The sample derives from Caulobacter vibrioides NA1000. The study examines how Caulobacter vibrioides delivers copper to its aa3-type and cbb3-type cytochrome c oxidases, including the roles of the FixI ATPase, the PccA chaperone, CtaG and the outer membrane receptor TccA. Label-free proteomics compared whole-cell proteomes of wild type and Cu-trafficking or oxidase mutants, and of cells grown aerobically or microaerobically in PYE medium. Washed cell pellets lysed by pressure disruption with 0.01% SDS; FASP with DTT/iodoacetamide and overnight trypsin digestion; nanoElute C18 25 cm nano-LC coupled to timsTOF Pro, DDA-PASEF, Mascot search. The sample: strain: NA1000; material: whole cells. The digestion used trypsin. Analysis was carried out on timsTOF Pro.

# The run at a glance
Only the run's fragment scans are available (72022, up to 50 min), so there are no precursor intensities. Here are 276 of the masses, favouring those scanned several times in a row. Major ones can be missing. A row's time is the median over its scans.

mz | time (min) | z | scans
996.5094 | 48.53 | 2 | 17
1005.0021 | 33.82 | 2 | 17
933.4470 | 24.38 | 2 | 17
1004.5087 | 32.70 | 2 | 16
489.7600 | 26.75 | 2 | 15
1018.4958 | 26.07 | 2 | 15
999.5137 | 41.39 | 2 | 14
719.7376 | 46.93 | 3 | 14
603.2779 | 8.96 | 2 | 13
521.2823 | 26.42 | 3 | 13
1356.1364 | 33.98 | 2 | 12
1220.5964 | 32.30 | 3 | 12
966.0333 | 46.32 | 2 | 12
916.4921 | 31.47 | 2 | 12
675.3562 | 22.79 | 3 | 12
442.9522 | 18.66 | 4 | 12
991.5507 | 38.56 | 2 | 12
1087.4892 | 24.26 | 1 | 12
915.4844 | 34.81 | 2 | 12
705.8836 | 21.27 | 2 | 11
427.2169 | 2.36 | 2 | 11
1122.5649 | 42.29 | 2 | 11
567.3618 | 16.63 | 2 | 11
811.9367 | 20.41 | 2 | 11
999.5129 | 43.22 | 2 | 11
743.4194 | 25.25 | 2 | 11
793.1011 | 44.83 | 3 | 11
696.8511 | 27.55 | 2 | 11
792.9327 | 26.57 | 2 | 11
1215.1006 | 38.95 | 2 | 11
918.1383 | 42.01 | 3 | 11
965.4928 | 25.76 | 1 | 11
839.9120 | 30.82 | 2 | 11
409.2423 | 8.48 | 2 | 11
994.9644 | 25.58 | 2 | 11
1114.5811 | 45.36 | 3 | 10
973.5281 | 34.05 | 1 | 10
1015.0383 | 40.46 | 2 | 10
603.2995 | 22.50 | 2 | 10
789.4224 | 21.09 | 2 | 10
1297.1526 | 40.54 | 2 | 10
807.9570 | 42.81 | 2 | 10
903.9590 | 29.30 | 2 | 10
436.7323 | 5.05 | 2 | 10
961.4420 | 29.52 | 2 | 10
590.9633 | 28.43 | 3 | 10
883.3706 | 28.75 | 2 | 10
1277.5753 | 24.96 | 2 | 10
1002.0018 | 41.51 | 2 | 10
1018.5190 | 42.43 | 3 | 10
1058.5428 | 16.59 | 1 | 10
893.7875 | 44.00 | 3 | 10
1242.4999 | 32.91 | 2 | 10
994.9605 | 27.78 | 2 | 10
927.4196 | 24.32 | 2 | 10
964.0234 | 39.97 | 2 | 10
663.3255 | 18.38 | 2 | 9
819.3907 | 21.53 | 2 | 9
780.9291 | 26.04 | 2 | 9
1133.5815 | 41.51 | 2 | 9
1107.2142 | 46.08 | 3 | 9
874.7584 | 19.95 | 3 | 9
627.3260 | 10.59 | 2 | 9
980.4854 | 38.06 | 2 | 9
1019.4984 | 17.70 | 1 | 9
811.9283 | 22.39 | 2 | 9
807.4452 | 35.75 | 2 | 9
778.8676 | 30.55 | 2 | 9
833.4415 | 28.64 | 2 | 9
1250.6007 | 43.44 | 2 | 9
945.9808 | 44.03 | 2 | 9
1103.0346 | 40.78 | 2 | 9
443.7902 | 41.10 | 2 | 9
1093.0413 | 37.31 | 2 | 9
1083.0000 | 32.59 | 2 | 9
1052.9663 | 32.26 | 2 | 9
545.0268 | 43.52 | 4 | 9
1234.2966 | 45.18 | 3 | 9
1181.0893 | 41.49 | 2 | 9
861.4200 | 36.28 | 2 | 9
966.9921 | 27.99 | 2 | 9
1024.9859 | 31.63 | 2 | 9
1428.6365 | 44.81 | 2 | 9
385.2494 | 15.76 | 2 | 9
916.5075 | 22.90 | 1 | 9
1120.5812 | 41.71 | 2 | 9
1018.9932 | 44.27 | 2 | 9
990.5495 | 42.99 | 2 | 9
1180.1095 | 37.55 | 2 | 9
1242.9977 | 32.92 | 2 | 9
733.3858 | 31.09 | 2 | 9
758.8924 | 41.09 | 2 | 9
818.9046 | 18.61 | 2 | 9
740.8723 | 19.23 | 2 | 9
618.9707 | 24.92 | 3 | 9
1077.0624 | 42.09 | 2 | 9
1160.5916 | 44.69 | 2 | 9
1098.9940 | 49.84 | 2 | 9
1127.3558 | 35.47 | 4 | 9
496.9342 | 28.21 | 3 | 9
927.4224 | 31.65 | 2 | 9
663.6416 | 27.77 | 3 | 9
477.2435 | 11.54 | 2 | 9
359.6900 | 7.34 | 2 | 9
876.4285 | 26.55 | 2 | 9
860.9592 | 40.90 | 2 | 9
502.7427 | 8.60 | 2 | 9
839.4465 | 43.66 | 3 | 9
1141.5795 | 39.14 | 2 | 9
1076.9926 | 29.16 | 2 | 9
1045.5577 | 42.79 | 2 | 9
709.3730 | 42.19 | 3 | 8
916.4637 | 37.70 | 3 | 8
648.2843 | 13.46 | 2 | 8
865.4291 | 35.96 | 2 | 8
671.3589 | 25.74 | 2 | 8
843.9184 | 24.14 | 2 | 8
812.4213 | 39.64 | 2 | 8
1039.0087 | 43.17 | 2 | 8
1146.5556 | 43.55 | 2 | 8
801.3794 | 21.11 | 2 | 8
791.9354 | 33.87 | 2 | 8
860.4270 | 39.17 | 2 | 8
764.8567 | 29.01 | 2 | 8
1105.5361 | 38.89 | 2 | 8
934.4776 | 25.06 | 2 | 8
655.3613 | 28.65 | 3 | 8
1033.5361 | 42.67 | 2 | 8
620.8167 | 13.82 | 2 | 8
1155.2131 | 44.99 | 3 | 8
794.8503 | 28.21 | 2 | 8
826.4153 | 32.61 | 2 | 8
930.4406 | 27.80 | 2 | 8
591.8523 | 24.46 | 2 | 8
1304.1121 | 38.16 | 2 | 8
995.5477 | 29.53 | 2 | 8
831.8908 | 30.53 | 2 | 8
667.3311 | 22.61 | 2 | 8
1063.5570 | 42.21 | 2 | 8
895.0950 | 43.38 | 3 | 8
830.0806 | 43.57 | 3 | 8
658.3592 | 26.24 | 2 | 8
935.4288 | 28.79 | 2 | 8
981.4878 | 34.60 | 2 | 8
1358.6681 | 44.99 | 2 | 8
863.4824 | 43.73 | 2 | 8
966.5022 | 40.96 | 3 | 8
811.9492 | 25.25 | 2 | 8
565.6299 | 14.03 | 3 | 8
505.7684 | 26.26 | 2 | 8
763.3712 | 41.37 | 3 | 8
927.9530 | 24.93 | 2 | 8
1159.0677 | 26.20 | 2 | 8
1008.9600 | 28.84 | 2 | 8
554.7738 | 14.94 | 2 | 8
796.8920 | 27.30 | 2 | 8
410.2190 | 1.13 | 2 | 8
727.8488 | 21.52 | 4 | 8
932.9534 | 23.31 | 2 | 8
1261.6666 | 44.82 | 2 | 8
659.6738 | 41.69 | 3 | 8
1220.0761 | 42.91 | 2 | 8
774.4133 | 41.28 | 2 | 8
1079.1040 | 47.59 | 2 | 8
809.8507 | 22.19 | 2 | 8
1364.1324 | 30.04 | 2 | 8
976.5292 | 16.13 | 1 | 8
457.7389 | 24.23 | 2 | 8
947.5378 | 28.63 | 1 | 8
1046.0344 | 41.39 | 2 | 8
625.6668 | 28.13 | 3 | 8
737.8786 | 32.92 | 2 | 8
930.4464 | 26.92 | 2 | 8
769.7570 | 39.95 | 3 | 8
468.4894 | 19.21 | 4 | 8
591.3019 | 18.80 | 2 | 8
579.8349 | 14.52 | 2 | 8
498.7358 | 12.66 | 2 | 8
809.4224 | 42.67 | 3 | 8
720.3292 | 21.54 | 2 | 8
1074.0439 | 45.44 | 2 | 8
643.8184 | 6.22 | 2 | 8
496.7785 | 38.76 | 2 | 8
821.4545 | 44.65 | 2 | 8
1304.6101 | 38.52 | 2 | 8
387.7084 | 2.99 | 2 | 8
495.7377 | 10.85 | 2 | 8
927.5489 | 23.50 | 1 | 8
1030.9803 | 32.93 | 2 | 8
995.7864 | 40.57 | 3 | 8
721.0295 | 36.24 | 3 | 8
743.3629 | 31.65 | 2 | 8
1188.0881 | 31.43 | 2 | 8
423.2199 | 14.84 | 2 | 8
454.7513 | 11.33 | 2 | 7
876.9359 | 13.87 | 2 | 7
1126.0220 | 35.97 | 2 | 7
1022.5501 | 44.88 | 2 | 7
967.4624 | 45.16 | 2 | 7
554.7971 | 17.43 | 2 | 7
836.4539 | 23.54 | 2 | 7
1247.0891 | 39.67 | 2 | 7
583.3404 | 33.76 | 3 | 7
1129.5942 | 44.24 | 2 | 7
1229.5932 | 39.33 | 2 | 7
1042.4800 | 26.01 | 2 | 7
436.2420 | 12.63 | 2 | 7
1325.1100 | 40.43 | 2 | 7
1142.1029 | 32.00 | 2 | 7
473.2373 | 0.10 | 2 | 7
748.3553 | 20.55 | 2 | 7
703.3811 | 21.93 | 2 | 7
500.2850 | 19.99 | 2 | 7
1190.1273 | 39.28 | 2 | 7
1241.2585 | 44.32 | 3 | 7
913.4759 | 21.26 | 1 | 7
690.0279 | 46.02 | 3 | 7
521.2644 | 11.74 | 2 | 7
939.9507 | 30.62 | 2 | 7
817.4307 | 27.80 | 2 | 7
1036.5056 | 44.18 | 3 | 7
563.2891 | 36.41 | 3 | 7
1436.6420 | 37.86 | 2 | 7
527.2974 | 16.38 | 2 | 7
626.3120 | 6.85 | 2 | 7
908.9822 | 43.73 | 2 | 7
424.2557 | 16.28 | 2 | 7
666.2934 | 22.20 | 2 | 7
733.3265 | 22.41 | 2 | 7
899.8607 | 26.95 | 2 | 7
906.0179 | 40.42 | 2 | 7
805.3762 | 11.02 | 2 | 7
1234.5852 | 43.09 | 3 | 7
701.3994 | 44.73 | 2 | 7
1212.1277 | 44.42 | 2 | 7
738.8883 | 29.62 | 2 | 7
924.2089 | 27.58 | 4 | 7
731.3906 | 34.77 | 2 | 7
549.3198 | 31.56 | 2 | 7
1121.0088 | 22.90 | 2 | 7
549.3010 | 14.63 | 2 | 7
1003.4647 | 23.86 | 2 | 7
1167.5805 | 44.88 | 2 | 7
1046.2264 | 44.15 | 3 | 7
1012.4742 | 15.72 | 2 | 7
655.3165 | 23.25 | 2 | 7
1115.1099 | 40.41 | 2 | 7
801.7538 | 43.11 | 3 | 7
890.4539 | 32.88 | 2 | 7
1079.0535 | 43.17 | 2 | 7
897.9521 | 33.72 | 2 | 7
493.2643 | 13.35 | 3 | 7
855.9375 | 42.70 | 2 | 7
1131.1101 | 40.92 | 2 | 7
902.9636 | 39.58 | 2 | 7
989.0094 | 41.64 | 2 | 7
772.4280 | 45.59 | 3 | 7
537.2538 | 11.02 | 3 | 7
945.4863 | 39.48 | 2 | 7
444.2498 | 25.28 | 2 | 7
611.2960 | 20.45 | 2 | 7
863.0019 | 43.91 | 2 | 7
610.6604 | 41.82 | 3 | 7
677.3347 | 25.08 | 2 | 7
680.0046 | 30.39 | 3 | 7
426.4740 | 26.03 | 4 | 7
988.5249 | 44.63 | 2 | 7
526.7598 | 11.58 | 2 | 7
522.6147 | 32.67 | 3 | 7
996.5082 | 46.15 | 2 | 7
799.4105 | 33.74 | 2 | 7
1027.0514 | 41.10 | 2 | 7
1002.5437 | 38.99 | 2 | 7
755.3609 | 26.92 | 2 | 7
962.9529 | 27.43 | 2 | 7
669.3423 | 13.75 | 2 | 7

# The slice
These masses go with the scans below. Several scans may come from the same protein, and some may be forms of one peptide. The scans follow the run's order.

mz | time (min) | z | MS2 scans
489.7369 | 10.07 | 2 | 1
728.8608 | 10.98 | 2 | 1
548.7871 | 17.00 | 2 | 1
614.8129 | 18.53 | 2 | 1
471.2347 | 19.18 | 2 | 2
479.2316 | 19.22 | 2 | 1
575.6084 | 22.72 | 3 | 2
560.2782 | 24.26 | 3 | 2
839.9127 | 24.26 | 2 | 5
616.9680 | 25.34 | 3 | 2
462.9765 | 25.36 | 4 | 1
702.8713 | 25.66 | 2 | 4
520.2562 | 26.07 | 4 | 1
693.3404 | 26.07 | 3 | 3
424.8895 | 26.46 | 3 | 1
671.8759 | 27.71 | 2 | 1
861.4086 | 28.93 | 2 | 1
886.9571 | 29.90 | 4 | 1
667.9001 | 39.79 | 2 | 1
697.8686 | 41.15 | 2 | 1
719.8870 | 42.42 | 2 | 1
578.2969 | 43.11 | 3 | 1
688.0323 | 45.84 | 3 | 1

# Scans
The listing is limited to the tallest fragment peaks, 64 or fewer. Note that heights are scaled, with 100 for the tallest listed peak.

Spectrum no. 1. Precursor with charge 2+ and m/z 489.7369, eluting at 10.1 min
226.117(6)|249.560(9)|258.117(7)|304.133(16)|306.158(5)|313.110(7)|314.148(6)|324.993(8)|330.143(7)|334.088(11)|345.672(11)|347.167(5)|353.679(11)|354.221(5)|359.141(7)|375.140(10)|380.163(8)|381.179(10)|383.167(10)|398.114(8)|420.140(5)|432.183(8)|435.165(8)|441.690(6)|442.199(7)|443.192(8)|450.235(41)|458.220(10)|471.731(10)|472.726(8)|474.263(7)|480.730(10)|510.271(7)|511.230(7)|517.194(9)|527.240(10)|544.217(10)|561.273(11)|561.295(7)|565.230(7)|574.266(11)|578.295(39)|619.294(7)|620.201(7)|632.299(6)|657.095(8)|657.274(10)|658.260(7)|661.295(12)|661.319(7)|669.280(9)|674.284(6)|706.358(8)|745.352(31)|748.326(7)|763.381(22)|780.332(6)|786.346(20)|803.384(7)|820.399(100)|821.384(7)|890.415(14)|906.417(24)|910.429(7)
Candidates:
1. ASGGQQAMTK, 99%
Protein: O-antigen membrane transport protein (CCNA_01224, A0A0H3C6T7)
Ion assignments:
450.235	y4
578.295	y5
706.358	y6
353.679	y6²⁺
763.381	y7
820.399	y8
561.273	y5-NH3
745.352	y7-H2O
803.384	y8-NH3
890.415	y9-NH3
383.167	b5-H2O
511.230	b6-H2O
480.730	precursor-H2O²⁺
304.133	int. AMT
314.148	int. GQQ
330.143	int. SGGQ

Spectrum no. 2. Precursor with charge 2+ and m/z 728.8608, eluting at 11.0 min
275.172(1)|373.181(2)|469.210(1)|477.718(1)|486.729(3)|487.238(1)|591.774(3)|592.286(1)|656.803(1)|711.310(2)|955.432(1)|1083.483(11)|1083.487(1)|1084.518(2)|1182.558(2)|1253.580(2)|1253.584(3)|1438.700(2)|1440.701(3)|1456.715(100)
Candidates:
1. RTDHGETSAQVAGK, 90%
Protein: Triosephosphate isomerase (tpiA, Q9A733)
Ion assignments:
275.172	y3
1084.518	y11
373.181	b3
955.432	b9
1083.483	b10
1182.558	b11
591.774	b11²⁺
1253.584	b12
469.210	b9-H2O²⁺
1456.715	precursor

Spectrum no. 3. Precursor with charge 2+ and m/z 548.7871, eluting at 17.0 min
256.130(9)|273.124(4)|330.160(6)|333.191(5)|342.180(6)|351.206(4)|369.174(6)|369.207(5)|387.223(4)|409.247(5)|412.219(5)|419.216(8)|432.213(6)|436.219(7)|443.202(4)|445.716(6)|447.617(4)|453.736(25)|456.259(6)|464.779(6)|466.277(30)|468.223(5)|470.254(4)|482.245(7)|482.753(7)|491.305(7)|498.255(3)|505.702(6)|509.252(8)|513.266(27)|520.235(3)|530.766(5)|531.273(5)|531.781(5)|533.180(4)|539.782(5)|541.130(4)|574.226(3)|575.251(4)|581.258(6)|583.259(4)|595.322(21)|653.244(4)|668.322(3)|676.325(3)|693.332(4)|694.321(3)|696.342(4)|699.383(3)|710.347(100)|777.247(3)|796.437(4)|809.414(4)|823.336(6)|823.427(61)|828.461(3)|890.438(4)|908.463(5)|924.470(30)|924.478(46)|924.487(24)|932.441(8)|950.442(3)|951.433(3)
Candidates:
1. ATTLDEYRK, 99%
Protein: Chaperone protein ClpB (clpB, Q9A9T4)
Ion assignments:
466.277	y3
595.322	y4
710.347	y5
823.427	y6
412.219	y6²⁺
924.478	y7
513.266	y8²⁺
387.223	b4
453.736	y7-H2O²⁺
256.130	b3-H2O
932.441	b8-H2O
539.782	precursor-H2O²⁺

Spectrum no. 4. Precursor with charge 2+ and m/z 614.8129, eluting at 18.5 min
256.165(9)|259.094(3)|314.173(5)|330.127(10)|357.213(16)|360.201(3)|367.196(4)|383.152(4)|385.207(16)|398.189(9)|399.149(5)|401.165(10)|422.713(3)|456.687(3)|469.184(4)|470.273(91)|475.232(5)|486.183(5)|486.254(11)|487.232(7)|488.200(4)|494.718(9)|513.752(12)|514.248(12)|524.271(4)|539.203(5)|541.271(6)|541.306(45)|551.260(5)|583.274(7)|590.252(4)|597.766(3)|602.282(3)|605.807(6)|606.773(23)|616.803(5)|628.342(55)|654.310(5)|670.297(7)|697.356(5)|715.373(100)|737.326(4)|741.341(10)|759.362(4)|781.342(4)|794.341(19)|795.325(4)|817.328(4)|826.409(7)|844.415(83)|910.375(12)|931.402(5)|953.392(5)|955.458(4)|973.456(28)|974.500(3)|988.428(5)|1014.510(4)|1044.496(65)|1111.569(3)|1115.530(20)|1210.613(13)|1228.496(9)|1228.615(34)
Candidates:
1. LAAEESSAPRPT, 99%
Protein: O-antigen membrane transport protein (CCNA_01224, A0A0H3C6T7)
Ion assignments:
470.273	y4
541.306	y5
628.342	y6
715.373	y7
844.415	y8
422.713	y8²⁺
973.456	y9
487.232	y9²⁺
1044.496	y10
1115.530	y11
256.165	b3
385.207	b4
514.248	b5
697.356	y7-H2O
826.409	y8-H2O
955.458	y9-H2O
513.752	y10-H2O²⁺
367.196	b4-H2O
583.274	b6-H2O
670.297	b7-H2O
741.341	b8-H2O
357.213	a4
486.254	a5
605.807	precursor-H2O²⁺
1228.615	precursor
259.094	int. EE
330.127	int. AEE
401.165	int. AAEE

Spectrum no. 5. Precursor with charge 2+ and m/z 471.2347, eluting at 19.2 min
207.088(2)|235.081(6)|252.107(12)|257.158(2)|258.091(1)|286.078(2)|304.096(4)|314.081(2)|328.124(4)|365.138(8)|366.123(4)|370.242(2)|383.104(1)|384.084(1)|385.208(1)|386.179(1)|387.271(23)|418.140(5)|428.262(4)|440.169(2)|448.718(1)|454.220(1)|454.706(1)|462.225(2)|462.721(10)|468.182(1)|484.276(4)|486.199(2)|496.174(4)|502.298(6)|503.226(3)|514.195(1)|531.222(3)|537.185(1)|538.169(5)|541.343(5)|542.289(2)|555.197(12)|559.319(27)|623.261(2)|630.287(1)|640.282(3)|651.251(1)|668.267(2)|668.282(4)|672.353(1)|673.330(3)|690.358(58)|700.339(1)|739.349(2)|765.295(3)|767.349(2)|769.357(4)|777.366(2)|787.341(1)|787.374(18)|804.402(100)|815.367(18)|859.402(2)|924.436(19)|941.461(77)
Candidates:
1. HNMGDIVR, 99%
Protein: Chaperone protein ClpB (clpB, Q9A9T4)
Ion assignments:
387.271	y3
502.298	y4
559.319	y5
690.358	y6
804.402	y7
252.107	b2
440.169	b4
555.197	b5
668.282	b6
767.349	b7
257.158	y2-NH3
370.242	y3-NH3
542.289	y5-NH3
672.353	y6-H2O
673.330	y6-NH3
787.374	y7-NH3
235.081	b2-NH3
365.138	b3-H2O
366.123	b3-NH3
537.185	b5-H2O
538.169	b5-NH3
651.251	b6-NH3
640.282	a6
739.349	a7
462.225	precursor-H2O²⁺
462.721	precursor-NH3²⁺
941.461	precursor
304.096	int. MGD
385.208	int. GDIV
418.140	int. NMGD

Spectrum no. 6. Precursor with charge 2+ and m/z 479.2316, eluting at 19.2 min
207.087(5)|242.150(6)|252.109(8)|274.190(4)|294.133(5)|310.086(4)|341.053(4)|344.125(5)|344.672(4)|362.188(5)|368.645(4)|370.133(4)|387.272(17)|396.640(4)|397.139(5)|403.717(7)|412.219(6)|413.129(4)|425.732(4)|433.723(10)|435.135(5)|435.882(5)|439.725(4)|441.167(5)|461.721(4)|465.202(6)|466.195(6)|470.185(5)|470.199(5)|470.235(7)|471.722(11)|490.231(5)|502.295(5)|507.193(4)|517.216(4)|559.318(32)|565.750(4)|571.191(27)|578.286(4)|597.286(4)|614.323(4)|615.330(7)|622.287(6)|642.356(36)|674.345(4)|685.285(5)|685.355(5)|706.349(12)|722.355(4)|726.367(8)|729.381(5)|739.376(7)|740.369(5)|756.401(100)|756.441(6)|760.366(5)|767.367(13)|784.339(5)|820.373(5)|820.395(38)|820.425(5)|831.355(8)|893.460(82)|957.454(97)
Compared with scan 5, this peptide measures about 15.99 Da heavier. Shared peaks include scan 5's b2, y3, y4 and y5. Shifted by that mass: that scan's b5 to 571.191, y6 to 706.349, y7 to 820.395.
Candidates:
1. HNM[+15.9949]GDIVR, 99%
Protein: Chaperone protein ClpB (clpB, Q9A9T4)
Ion assignments:
274.190	y2
387.272	y3
502.295	y4
559.318	y5
706.349	y6
820.395	y7
252.109	b2
571.191	b5
642.356	y6-CH4SO
344.672	y6-H2O²⁺
756.401	y7-CH4SO
507.193	b5-CH4SO
470.235	precursor-H2O²⁺
957.454	precursor

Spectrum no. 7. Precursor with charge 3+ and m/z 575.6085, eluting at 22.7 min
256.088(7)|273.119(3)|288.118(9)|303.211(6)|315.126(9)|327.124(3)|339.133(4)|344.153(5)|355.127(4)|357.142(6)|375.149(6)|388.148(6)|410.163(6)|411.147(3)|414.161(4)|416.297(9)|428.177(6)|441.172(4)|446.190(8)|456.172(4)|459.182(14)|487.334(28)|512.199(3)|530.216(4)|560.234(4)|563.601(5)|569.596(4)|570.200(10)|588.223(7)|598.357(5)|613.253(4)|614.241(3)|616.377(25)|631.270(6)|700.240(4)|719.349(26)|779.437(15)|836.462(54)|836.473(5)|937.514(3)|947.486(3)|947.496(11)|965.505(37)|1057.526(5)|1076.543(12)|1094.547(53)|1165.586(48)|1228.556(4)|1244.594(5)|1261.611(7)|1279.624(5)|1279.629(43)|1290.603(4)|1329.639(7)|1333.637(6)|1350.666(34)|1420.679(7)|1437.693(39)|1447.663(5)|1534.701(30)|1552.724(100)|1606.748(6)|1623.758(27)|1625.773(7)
Candidates:
1. TADSANAEEGYEALKR, 99%
Protein: Chaperone protein ClpB (clpB, Q9A9T4)
Ion assignments:
303.211	y2
416.297	y3
487.334	y4
616.377	y5
779.437	y6
836.462	y7
965.505	y8
1094.547	y9
1165.586	y10
1279.629	y11
1350.666	y12
1437.693	y13
719.349	y13²⁺
1552.724	y14
1623.758	y15
288.118	b3
375.149	b4
446.190	b5
560.234	b6
631.270	b7
947.496	y8-H2O
1076.543	y9-H2O
1261.611	y11-H2O
1333.637	y12-NH3
1420.679	y13-NH3
1534.701	y14-H2O
1606.748	y15-NH3
357.142	b4-H2O
428.177	b5-H2O
613.253	b7-H2O
614.241	b7-NH3
569.596	precursor-H2O³⁺
273.119	int. SAN
344.153	int. SANA
388.148	int. DSAN

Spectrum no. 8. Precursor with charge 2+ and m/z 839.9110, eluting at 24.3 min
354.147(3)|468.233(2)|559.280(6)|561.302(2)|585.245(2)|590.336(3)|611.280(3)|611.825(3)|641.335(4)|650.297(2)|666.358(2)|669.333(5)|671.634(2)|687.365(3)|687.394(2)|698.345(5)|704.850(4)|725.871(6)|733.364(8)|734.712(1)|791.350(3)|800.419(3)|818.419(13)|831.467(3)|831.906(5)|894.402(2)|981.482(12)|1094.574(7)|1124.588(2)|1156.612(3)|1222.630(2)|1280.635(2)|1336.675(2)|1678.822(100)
Candidates:
1. VDGAGGQLYMKPDTAR, 90%
Protein: Chaperone protein ClpB (clpB, Q9A9T4)
Ion assignments:
559.280	y5
687.365	y6
818.419	y7
981.482	y8
1094.574	y9
1222.630	y10
611.825	y10²⁺
1336.675	y12
698.345	b8
800.419	y7-H2O
1678.822	precursor

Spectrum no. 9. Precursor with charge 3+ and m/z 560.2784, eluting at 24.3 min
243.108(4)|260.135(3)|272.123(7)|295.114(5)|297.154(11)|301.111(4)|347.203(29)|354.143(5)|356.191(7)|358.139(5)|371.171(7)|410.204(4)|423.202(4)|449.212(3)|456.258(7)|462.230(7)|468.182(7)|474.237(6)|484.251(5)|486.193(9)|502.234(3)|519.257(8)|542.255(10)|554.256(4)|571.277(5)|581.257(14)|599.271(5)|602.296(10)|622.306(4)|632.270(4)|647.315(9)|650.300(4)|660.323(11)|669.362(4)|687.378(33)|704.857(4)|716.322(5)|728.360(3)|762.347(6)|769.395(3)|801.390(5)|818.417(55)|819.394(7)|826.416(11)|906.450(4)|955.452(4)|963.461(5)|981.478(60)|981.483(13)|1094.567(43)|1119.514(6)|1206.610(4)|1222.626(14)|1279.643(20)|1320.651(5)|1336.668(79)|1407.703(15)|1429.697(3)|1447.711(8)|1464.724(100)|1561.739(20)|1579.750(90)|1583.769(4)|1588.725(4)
The same neutral mass as scan 8, in a different charge state and at about the same time. Shared peaks include scan 8's y6, y7, y8, y9, y10 and y12.
Candidates:
1. VDGAGGQLYMKPDTAR, 99%
Protein: Chaperone protein ClpB (clpB, Q9A9T4)
Ion assignments:
347.203	y3
462.230	y4
687.378	y6
818.417	y7
981.483	y8
1094.567	y9
1222.626	y10
1279.643	y11
1336.668	y12
1407.703	y13
1464.724	y14
1579.750	y15
272.123	b3
542.255	y5-NH3
669.362	y6-H2O
801.390	y7-NH3
660.323	y12-NH3²⁺
1447.711	y14-NH3
1561.739	y15-H2O
243.108	int. GGQ
301.111	int. DGAG
356.191	int. GGQL

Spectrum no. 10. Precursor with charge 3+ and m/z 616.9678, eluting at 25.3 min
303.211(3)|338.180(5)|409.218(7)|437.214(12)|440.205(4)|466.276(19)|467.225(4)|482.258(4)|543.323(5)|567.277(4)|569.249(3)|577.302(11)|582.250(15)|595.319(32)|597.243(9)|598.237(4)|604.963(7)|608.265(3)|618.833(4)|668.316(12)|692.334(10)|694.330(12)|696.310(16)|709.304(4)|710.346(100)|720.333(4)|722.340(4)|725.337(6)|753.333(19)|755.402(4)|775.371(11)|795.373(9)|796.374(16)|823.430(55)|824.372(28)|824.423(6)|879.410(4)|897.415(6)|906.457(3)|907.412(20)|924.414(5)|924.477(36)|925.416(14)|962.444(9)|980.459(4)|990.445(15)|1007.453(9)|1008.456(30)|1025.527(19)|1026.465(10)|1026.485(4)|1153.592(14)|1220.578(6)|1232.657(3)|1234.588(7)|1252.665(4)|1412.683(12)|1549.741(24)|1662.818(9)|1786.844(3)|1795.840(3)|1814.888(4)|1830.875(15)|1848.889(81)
Compared with scan 3, this peptide measures about 752.32 Da heavier. Shared peaks include that scan's y3, y4, y5, y6 and y7.
Candidates:
1. GELHC[+57.0215]VGATTLDEYRK, 99%
Protein: Chaperone protein ClpB (clpB, Q9A9T4)
Ion assignments:
303.211	y2
466.276	y3
595.319	y4
710.346	y5
823.430	y6
924.477	y7
1025.527	y8
1153.592	y10
1412.683	y12
1549.741	y13
775.371	y13²⁺
1662.818	y14
437.214	b4
597.243	b5
696.310	b6
753.333	b7
824.372	b8
925.416	b9
1026.465	b10
692.334	y5-H2O
907.412	b9-H2O
1008.456	b10-H2O
409.218	a4
569.249	a5
668.316	a6
725.337	a7
796.374	a8
1848.889	precursor

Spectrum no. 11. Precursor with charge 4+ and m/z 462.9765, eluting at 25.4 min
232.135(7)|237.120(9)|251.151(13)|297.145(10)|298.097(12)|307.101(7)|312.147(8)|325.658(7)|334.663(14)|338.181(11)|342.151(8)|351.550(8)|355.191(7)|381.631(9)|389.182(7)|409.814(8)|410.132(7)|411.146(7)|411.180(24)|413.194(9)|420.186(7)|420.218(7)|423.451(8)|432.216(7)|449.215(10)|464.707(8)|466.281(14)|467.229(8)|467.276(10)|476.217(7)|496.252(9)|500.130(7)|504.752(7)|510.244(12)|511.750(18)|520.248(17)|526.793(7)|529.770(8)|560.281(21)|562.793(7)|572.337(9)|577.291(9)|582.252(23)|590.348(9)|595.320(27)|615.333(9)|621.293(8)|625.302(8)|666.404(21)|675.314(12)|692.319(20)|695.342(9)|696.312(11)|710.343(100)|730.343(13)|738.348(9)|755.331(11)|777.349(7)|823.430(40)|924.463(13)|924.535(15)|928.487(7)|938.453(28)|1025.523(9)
Same neutral mass as scan 10, at another charge and at about the same time. Recurring here: that scan's b6, y3, y4, y5, y6, y7 and y8.
Candidates:
1. GELHC[+57.0215]VGATTLDEYRK, 90%
Protein: Chaperone protein ClpB (clpB, Q9A9T4)
Ion assignments:
466.281	y3
595.320	y4
710.343	y5
823.430	y6
924.463	y7
1025.523	y8
577.291	y10²⁺
696.312	b6
692.319	b13²⁺
504.752	y8-NH3²⁺
411.180	int. LHC[+57.0215]
449.215	int. EYR

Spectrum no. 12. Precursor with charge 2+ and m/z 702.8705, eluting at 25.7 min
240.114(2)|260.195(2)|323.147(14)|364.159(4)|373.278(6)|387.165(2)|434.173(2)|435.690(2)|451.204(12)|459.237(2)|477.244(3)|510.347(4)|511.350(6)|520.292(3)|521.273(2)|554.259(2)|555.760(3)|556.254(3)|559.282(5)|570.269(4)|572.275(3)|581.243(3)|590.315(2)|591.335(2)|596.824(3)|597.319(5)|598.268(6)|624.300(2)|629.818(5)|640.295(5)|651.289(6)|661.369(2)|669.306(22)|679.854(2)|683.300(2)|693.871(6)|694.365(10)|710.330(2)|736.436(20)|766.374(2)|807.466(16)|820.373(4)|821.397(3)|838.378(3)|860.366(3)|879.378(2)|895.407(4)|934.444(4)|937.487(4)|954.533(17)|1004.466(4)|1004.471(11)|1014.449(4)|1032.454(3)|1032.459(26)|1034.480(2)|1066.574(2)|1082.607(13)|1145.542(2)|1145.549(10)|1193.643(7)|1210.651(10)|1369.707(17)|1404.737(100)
Candidates:
1. GHQQFAPEHILK, 99%
Protein: Chaperone protein ClpB (clpB, Q9A9T4)
Ion assignments:
260.195	y2
373.278	y3
510.347	y4
736.436	y6
807.466	y7
954.533	y8
1082.607	y9
1210.651	y10
323.147	b3
451.204	b4
598.268	b5
669.306	b6
766.374	b7
895.407	b8
1032.459	b9
1145.549	b10
629.818	b11²⁺
1193.643	y10-NH3
596.824	y10-H2O²⁺
597.319	y10-NH3²⁺
434.173	b4-NH3
581.243	b5-NH3
651.289	b6-H2O
1014.449	b9-H2O
1004.466	a9
693.871	precursor-H2O²⁺
694.365	precursor-NH3²⁺
1404.737	precursor
364.159	int. PEH
477.244	int. PEHI

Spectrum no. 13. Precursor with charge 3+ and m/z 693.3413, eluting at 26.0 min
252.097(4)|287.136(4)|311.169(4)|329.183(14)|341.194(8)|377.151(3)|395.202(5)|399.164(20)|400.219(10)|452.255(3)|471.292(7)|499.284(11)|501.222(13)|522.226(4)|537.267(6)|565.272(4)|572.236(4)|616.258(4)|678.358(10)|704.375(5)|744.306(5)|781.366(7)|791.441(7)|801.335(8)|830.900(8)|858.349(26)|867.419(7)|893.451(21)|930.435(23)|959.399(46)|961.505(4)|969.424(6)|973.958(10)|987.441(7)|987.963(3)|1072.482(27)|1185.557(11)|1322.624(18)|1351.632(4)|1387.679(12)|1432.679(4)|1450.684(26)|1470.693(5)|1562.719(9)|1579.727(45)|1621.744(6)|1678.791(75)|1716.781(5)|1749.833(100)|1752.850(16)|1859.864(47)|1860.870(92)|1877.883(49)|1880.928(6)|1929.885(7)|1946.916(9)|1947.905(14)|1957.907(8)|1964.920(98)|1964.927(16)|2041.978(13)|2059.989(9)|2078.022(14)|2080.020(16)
Candidates:
1. LSQAVEGAHLLTGGQDC[+57.0215]HGK, 99%
Protein: Triosephosphate isomerase (tpiA, Q9A733)
Ion assignments:
341.194	y3
501.222	y4
616.258	y5
744.306	y6
801.335	y7
858.349	y8
959.399	y9
1072.482	y10
1185.557	y11
1322.624	y12
1450.684	y14
1579.727	y15
1678.791	y16
1749.833	y17
1877.883	y18
1964.927	y19
329.183	b3
400.219	b4
499.284	b5
893.451	b9
1432.679	y14-H2O
1562.719	y15-NH3
781.366	y15-H2O²⁺
830.900	y16-H2O²⁺
1859.864	y18-H2O
1860.870	y18-NH3
930.435	y18-H2O²⁺
1946.916	y19-H2O
1947.905	y19-NH3
973.958	y19-H2O²⁺
311.169	b3-H2O
471.292	a5
287.136	int. SQA

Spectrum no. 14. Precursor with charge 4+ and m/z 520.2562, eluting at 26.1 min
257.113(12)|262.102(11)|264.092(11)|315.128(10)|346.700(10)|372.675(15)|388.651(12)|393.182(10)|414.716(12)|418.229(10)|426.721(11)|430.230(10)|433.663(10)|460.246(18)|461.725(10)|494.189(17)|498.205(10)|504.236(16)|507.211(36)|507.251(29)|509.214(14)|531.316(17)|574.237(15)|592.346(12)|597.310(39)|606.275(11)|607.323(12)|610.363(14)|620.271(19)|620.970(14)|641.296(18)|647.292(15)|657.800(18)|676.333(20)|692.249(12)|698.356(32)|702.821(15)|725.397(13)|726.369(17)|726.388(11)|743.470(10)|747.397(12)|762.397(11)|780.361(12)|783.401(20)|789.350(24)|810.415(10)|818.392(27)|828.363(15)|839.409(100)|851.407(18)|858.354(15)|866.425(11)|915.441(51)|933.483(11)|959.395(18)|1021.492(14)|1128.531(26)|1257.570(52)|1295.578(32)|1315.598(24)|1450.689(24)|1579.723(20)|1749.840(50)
Same neutral mass as scan 13, at another charge and at about the same time. Recurring here: that scan's y8, y9, y14, y15 and y17.
Candidates:
1. LSQAVEGAHLLTGGQDC[+57.0215]HGK, 90%
Protein: Triosephosphate isomerase (tpiA, Q9A733)
Ion assignments:
858.354	y8
959.395	y9
1450.689	y14
1579.723	y15
1749.840	y17
866.425	y17-H2O²⁺

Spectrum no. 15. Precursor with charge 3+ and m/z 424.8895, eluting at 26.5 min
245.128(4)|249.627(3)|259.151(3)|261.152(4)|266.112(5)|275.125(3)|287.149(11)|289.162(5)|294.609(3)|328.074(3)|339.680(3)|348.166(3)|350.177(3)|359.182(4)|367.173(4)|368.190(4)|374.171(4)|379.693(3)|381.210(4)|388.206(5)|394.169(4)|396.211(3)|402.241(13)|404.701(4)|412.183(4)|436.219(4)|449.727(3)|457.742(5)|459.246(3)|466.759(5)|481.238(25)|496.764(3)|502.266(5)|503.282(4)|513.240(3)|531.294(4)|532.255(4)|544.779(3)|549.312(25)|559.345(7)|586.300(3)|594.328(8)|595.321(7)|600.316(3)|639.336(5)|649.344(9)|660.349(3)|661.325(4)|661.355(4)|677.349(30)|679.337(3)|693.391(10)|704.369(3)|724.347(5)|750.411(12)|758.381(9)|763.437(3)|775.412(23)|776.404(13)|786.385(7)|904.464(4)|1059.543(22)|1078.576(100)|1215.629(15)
Candidates:
1. GHFRPEFLNR, 99%
Protein: Chaperone protein ClpB (clpB, Q9A9T4)
Ion assignments:
289.162	y2
402.241	y3
549.312	y4
339.680	y5²⁺
775.412	y6
388.206	y6²⁺
1078.576	y8
1215.629	y9
595.321	b5
724.347	b6
436.219	b7²⁺
660.349	y5-H2O
661.325	y5-NH3
758.381	y6-NH3
379.693	y6-NH3²⁺
457.742	y7-NH3²⁺
481.238	b4-NH3
374.171	int. PEF

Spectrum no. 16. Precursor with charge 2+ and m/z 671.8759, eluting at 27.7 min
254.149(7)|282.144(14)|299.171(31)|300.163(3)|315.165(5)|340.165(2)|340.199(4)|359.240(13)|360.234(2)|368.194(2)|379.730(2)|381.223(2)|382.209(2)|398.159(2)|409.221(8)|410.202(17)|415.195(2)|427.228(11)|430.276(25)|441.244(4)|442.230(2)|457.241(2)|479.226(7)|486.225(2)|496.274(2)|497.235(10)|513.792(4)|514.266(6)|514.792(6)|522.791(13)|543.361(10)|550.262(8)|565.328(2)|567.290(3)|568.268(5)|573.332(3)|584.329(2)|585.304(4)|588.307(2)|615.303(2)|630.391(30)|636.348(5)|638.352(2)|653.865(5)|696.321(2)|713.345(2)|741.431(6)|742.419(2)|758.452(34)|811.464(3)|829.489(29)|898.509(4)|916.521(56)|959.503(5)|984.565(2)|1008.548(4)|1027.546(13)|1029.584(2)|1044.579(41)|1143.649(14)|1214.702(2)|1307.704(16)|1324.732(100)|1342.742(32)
Candidates:
1. QAVQSAQSLALAR, 99%
Protein: Chaperone protein ClpB (clpB, Q9A9T4)
Ion assignments:
359.240	y3
430.276	y4
543.361	y5
630.391	y6
758.452	y7
379.730	y7²⁺
829.489	y8
916.521	y9
1044.579	y10
522.791	y10²⁺
1143.649	y11
299.171	b3
427.228	b4
514.266	b5
585.304	b6
741.431	y7-NH3
898.509	y9-H2O
1027.546	y10-NH3
513.792	y10-H2O²⁺
282.144	b3-NH3
409.221	b4-H2O
410.202	b4-NH3
497.235	b5-NH3
567.290	b6-H2O
568.268	b6-NH3
1342.742	precursor
315.165	int. VQS
415.195	int. QSAQ

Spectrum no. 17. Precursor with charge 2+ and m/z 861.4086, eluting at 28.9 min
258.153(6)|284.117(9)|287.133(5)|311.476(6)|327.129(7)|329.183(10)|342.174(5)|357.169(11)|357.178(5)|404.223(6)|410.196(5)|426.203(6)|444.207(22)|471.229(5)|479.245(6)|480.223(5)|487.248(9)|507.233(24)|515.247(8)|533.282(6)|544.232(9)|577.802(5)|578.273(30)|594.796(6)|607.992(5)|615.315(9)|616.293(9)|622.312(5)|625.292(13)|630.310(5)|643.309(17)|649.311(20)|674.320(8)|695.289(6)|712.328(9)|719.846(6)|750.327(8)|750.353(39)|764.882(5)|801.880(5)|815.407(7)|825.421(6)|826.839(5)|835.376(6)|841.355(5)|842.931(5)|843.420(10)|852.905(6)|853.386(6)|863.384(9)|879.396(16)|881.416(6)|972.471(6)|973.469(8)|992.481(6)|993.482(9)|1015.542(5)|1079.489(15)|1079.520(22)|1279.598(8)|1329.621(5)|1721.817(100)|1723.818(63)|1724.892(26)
Candidates:
1. EAGVSAQSLETAANAM[+15.9949]R, 99%
Protein: Chaperone protein ClpB (clpB, Q9A9T4)
Ion assignments:
507.233	y4
578.273	y5
649.311	y6
750.353	y7
879.396	y8
992.481	y9
1079.520	y10
357.178	b4
444.207	b5
515.247	b6
643.309	b7
843.420	b9
972.471	b10
1329.621	b14
674.320	y13-H2O²⁺
426.203	b5-H2O
625.292	b7-H2O
712.328	b8-H2O
825.421	b9-H2O
329.183	a4
487.248	a6
615.315	a7
852.905	precursor-NH3²⁺
1721.817	precursor
287.133	int. SAQ

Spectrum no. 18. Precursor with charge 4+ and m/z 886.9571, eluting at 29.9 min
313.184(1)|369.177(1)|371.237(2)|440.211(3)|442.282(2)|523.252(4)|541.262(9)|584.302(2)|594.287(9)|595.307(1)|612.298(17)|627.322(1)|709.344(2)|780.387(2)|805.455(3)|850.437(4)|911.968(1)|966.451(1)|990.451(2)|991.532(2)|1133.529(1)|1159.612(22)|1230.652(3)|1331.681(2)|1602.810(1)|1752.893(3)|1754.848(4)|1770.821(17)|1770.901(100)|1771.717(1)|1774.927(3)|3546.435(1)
Candidates: unknown

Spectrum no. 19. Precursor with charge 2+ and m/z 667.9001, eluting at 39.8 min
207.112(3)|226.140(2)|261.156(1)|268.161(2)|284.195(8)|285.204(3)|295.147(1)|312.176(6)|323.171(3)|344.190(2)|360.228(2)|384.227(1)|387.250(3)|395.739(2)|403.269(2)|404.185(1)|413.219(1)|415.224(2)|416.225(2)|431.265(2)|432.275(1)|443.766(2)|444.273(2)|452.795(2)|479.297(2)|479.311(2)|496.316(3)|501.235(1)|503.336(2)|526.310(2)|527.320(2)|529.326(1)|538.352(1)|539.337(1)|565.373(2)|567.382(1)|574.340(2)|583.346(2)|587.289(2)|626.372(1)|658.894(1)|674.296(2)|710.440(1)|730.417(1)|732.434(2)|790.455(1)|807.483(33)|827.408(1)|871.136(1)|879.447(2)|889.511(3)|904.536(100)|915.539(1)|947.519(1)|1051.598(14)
Candidates:
1. VAIFPPATLLHR, 99%
Protein: Triosephosphate isomerase (tpiA, Q9A733)
Ion assignments:
312.176	y2
538.352	y4
710.440	y6
807.483	y7
904.536	y8
1051.598	y9
526.310	y9²⁺
284.195	b3
431.265	b4
295.147	y2-NH3
790.455	y7-NH3
395.739	y7-NH3²⁺
443.766	y8-H2O²⁺
574.340	y10-NH3²⁺
403.269	a4
658.894	precursor-H2O²⁺
413.219	int. FPPA
496.316	int. PATLL

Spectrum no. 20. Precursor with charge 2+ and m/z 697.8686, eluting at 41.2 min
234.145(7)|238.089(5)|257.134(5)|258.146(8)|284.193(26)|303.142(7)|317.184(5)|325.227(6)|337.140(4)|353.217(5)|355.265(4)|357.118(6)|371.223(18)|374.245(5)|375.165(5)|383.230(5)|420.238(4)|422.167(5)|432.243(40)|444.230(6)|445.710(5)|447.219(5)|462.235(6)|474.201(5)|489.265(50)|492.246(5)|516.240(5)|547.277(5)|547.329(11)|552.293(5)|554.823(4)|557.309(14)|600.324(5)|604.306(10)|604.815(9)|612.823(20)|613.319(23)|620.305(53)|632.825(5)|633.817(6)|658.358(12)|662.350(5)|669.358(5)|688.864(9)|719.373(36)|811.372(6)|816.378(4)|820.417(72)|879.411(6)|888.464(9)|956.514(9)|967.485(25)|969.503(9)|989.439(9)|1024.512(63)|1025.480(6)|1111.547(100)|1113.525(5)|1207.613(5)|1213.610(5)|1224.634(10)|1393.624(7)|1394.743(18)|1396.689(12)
Candidates:
1. GLLSGFTVMGPTSK, 99%
Protein: O-antigen membrane transport protein (CCNA_01224, A0A0H3C6T7)
Ion assignments:
234.145	y2
432.243	y4
489.265	y5
620.305	y6
719.373	y7
820.417	y8
967.485	y9
1024.512	y10
1111.547	y11
1224.634	y12
612.823	y12²⁺
669.358	y13²⁺
284.193	b3
371.223	b4
317.184	y3-H2O
547.277	y11-H2O²⁺
1207.613	y12-NH3
604.306	y12-NH3²⁺
353.217	b4-H2O
557.309	b6-H2O
658.358	b7-H2O
888.464	b9-H2O
688.864	precursor-H2O²⁺
258.146	int. LSG

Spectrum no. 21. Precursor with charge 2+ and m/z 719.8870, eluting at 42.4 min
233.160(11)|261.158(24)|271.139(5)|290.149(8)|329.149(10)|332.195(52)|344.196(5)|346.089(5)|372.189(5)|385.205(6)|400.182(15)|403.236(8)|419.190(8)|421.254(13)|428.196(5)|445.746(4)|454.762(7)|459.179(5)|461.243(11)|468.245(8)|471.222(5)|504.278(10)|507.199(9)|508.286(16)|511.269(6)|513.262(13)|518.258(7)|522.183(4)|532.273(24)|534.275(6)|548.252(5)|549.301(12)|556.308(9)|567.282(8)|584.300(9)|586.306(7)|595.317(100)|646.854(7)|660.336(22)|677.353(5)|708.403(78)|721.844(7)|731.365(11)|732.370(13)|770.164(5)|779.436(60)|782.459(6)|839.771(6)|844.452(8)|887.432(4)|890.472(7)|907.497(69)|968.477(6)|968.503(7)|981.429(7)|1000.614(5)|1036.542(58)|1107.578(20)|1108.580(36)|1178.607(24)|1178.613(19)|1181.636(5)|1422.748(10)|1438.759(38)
Candidates:
1. FLAAEQAISSFVR, 99%
Protein: O-antigen membrane transport protein (CCNA_01224, A0A0H3C6T7)
Ion assignments:
421.254	y3
508.286	y4
595.317	y5
708.403	y6
779.436	y7
907.497	y8
1036.542	y9
1107.578	y10
1178.613	y11
261.158	b2
332.195	b3
403.236	b4
532.273	b5
660.336	b6
731.365	b7
844.452	b8
890.472	y8-NH3
233.160	a2
504.278	a5
1438.759	precursor
385.205	int. LAAE
400.182	int. AAEQ

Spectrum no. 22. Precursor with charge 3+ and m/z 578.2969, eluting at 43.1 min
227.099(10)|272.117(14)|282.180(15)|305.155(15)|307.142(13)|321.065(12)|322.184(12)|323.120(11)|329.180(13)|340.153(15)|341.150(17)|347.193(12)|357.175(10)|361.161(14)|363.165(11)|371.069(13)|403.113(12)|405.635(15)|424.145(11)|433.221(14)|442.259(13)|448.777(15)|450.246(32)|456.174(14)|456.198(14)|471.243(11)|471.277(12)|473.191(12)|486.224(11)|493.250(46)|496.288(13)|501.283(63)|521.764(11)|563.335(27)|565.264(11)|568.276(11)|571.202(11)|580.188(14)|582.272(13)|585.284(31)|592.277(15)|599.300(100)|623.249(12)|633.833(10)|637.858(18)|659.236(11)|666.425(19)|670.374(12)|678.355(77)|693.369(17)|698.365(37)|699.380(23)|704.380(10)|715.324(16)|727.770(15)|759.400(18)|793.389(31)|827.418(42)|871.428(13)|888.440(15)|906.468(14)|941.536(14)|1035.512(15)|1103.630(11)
Candidates:
1. LENLEVEIDDLQFR, 99%
Protein: Chaperone protein ClpB (clpB, Q9A9T4)
Ion assignments:
322.184	y2
450.246	y3
563.335	y4
678.355	y5
793.389	y6
906.468	y7
1035.512	y8
357.175	b3
599.300	b5
698.365	b6
827.418	b7
305.155	y2-NH3
433.221	y3-NH3
888.440	y7-H2O
340.153	b3-NH3
582.272	b5-NH3
329.180	a3
670.374	a6
471.243	int. LEVE
473.191	int. EIDD

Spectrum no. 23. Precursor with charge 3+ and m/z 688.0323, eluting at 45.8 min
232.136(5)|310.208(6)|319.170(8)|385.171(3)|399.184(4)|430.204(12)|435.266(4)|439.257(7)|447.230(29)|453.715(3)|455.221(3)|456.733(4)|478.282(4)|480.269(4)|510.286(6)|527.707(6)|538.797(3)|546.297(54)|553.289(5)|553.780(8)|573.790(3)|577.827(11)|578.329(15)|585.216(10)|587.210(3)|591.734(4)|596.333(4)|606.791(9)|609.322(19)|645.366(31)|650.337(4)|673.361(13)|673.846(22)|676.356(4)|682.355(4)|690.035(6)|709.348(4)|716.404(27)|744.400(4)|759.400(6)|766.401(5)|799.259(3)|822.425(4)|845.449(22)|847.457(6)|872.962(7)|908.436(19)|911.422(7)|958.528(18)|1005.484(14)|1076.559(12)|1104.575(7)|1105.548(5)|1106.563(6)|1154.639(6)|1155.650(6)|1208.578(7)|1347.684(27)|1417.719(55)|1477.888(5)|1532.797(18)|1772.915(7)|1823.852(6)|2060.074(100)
Candidates:
1. LFKDAGVSAQSLETAANAIR, 55%
2. other, 45%
Protein: a variant or close relative of Chaperone protein ClpB (clpB, Q9A9T4), if the peptide is right
Ion assignments:
716.404	y7
845.449	y8
958.528	y9
744.400	y15²⁺
650.337	y19³⁺
1104.575	b11
609.322	b12²⁺
673.846	b13²⁺
682.355	precursor-NH3³⁺

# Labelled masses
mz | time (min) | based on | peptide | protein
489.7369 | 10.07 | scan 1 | ASGGQQAMTK | O-antigen membrane transport protein (A0A0H3C6T7)
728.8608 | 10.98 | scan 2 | RTDHGETSAQVAGK | tpiA
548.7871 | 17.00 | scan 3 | ATTLDEYRK | clpB
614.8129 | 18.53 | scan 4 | LAAEESSAPRPT | O-antigen membrane transport protein (A0A0H3C6T7)
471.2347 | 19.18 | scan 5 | HNMGDIVR | clpB
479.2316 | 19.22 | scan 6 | HNM[+15.9949]GDIVR | clpB
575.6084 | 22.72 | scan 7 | TADSANAEEGYEALKR | clpB
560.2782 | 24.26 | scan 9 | VDGAGGQLYMKPDTAR | clpB
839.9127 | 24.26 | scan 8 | VDGAGGQLYMKPDTAR | clpB
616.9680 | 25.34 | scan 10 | GELHC[+57.0215]VGATTLDEYRK | clpB
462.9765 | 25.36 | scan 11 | GELHC[+57.0215]VGATTLDEYRK | clpB
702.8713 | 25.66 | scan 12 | GHQQFAPEHILK | clpB
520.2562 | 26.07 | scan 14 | LSQAVEGAHLLTGGQDC[+57.0215]HGK | tpiA
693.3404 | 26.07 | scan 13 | LSQAVEGAHLLTGGQDC[+57.0215]HGK | tpiA
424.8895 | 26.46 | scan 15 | GHFRPEFLNR | clpB
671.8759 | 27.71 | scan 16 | QAVQSAQSLALAR | clpB
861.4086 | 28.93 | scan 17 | EAGVSAQSLETAANAM[+15.9949]R | clpB
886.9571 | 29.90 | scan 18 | no label | -
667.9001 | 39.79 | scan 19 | VAIFPPATLLHR | tpiA
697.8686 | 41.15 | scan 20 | GLLSGFTVMGPTSK | O-antigen membrane transport protein (A0A0H3C6T7)
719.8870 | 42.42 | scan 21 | FLAAEQAISSFVR | O-antigen membrane transport protein (A0A0H3C6T7)
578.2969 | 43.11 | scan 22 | LENLEVEIDDLQFR | clpB
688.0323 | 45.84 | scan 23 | LFKDAGVSAQSLETAANAIR (uncertain) | a variant or close relative of clpB, if the peptide is right

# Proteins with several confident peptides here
- Scans 1, 4, 20 and 21: 4 peptides of O-antigen membrane transport protein (CCNA_01224, A0A0H3C6T7). These scans cover residues 157-169, 213-226, 298-307 and 432-443 of its 443 residues.
- Scans 2, 13, 14 and 19: 3 peptides of Triosephosphate isomerase (tpiA, Q9A733). These scans cover residues 44-75 and 105-118 of its 253 residues.
- Scans 3, 5, 6, 7, 8, 9, 10, 11, 12, 15, 16, 17 and 22: 10 peptides of Chaperone protein ClpB (clpB, Q9A9T4). These scans cover residues 12-36, 74-89, 128-144, 148-163, 306-321, 441-454, 745-754 and 767-774 of its 859 residues. Scan 23 may belong here too.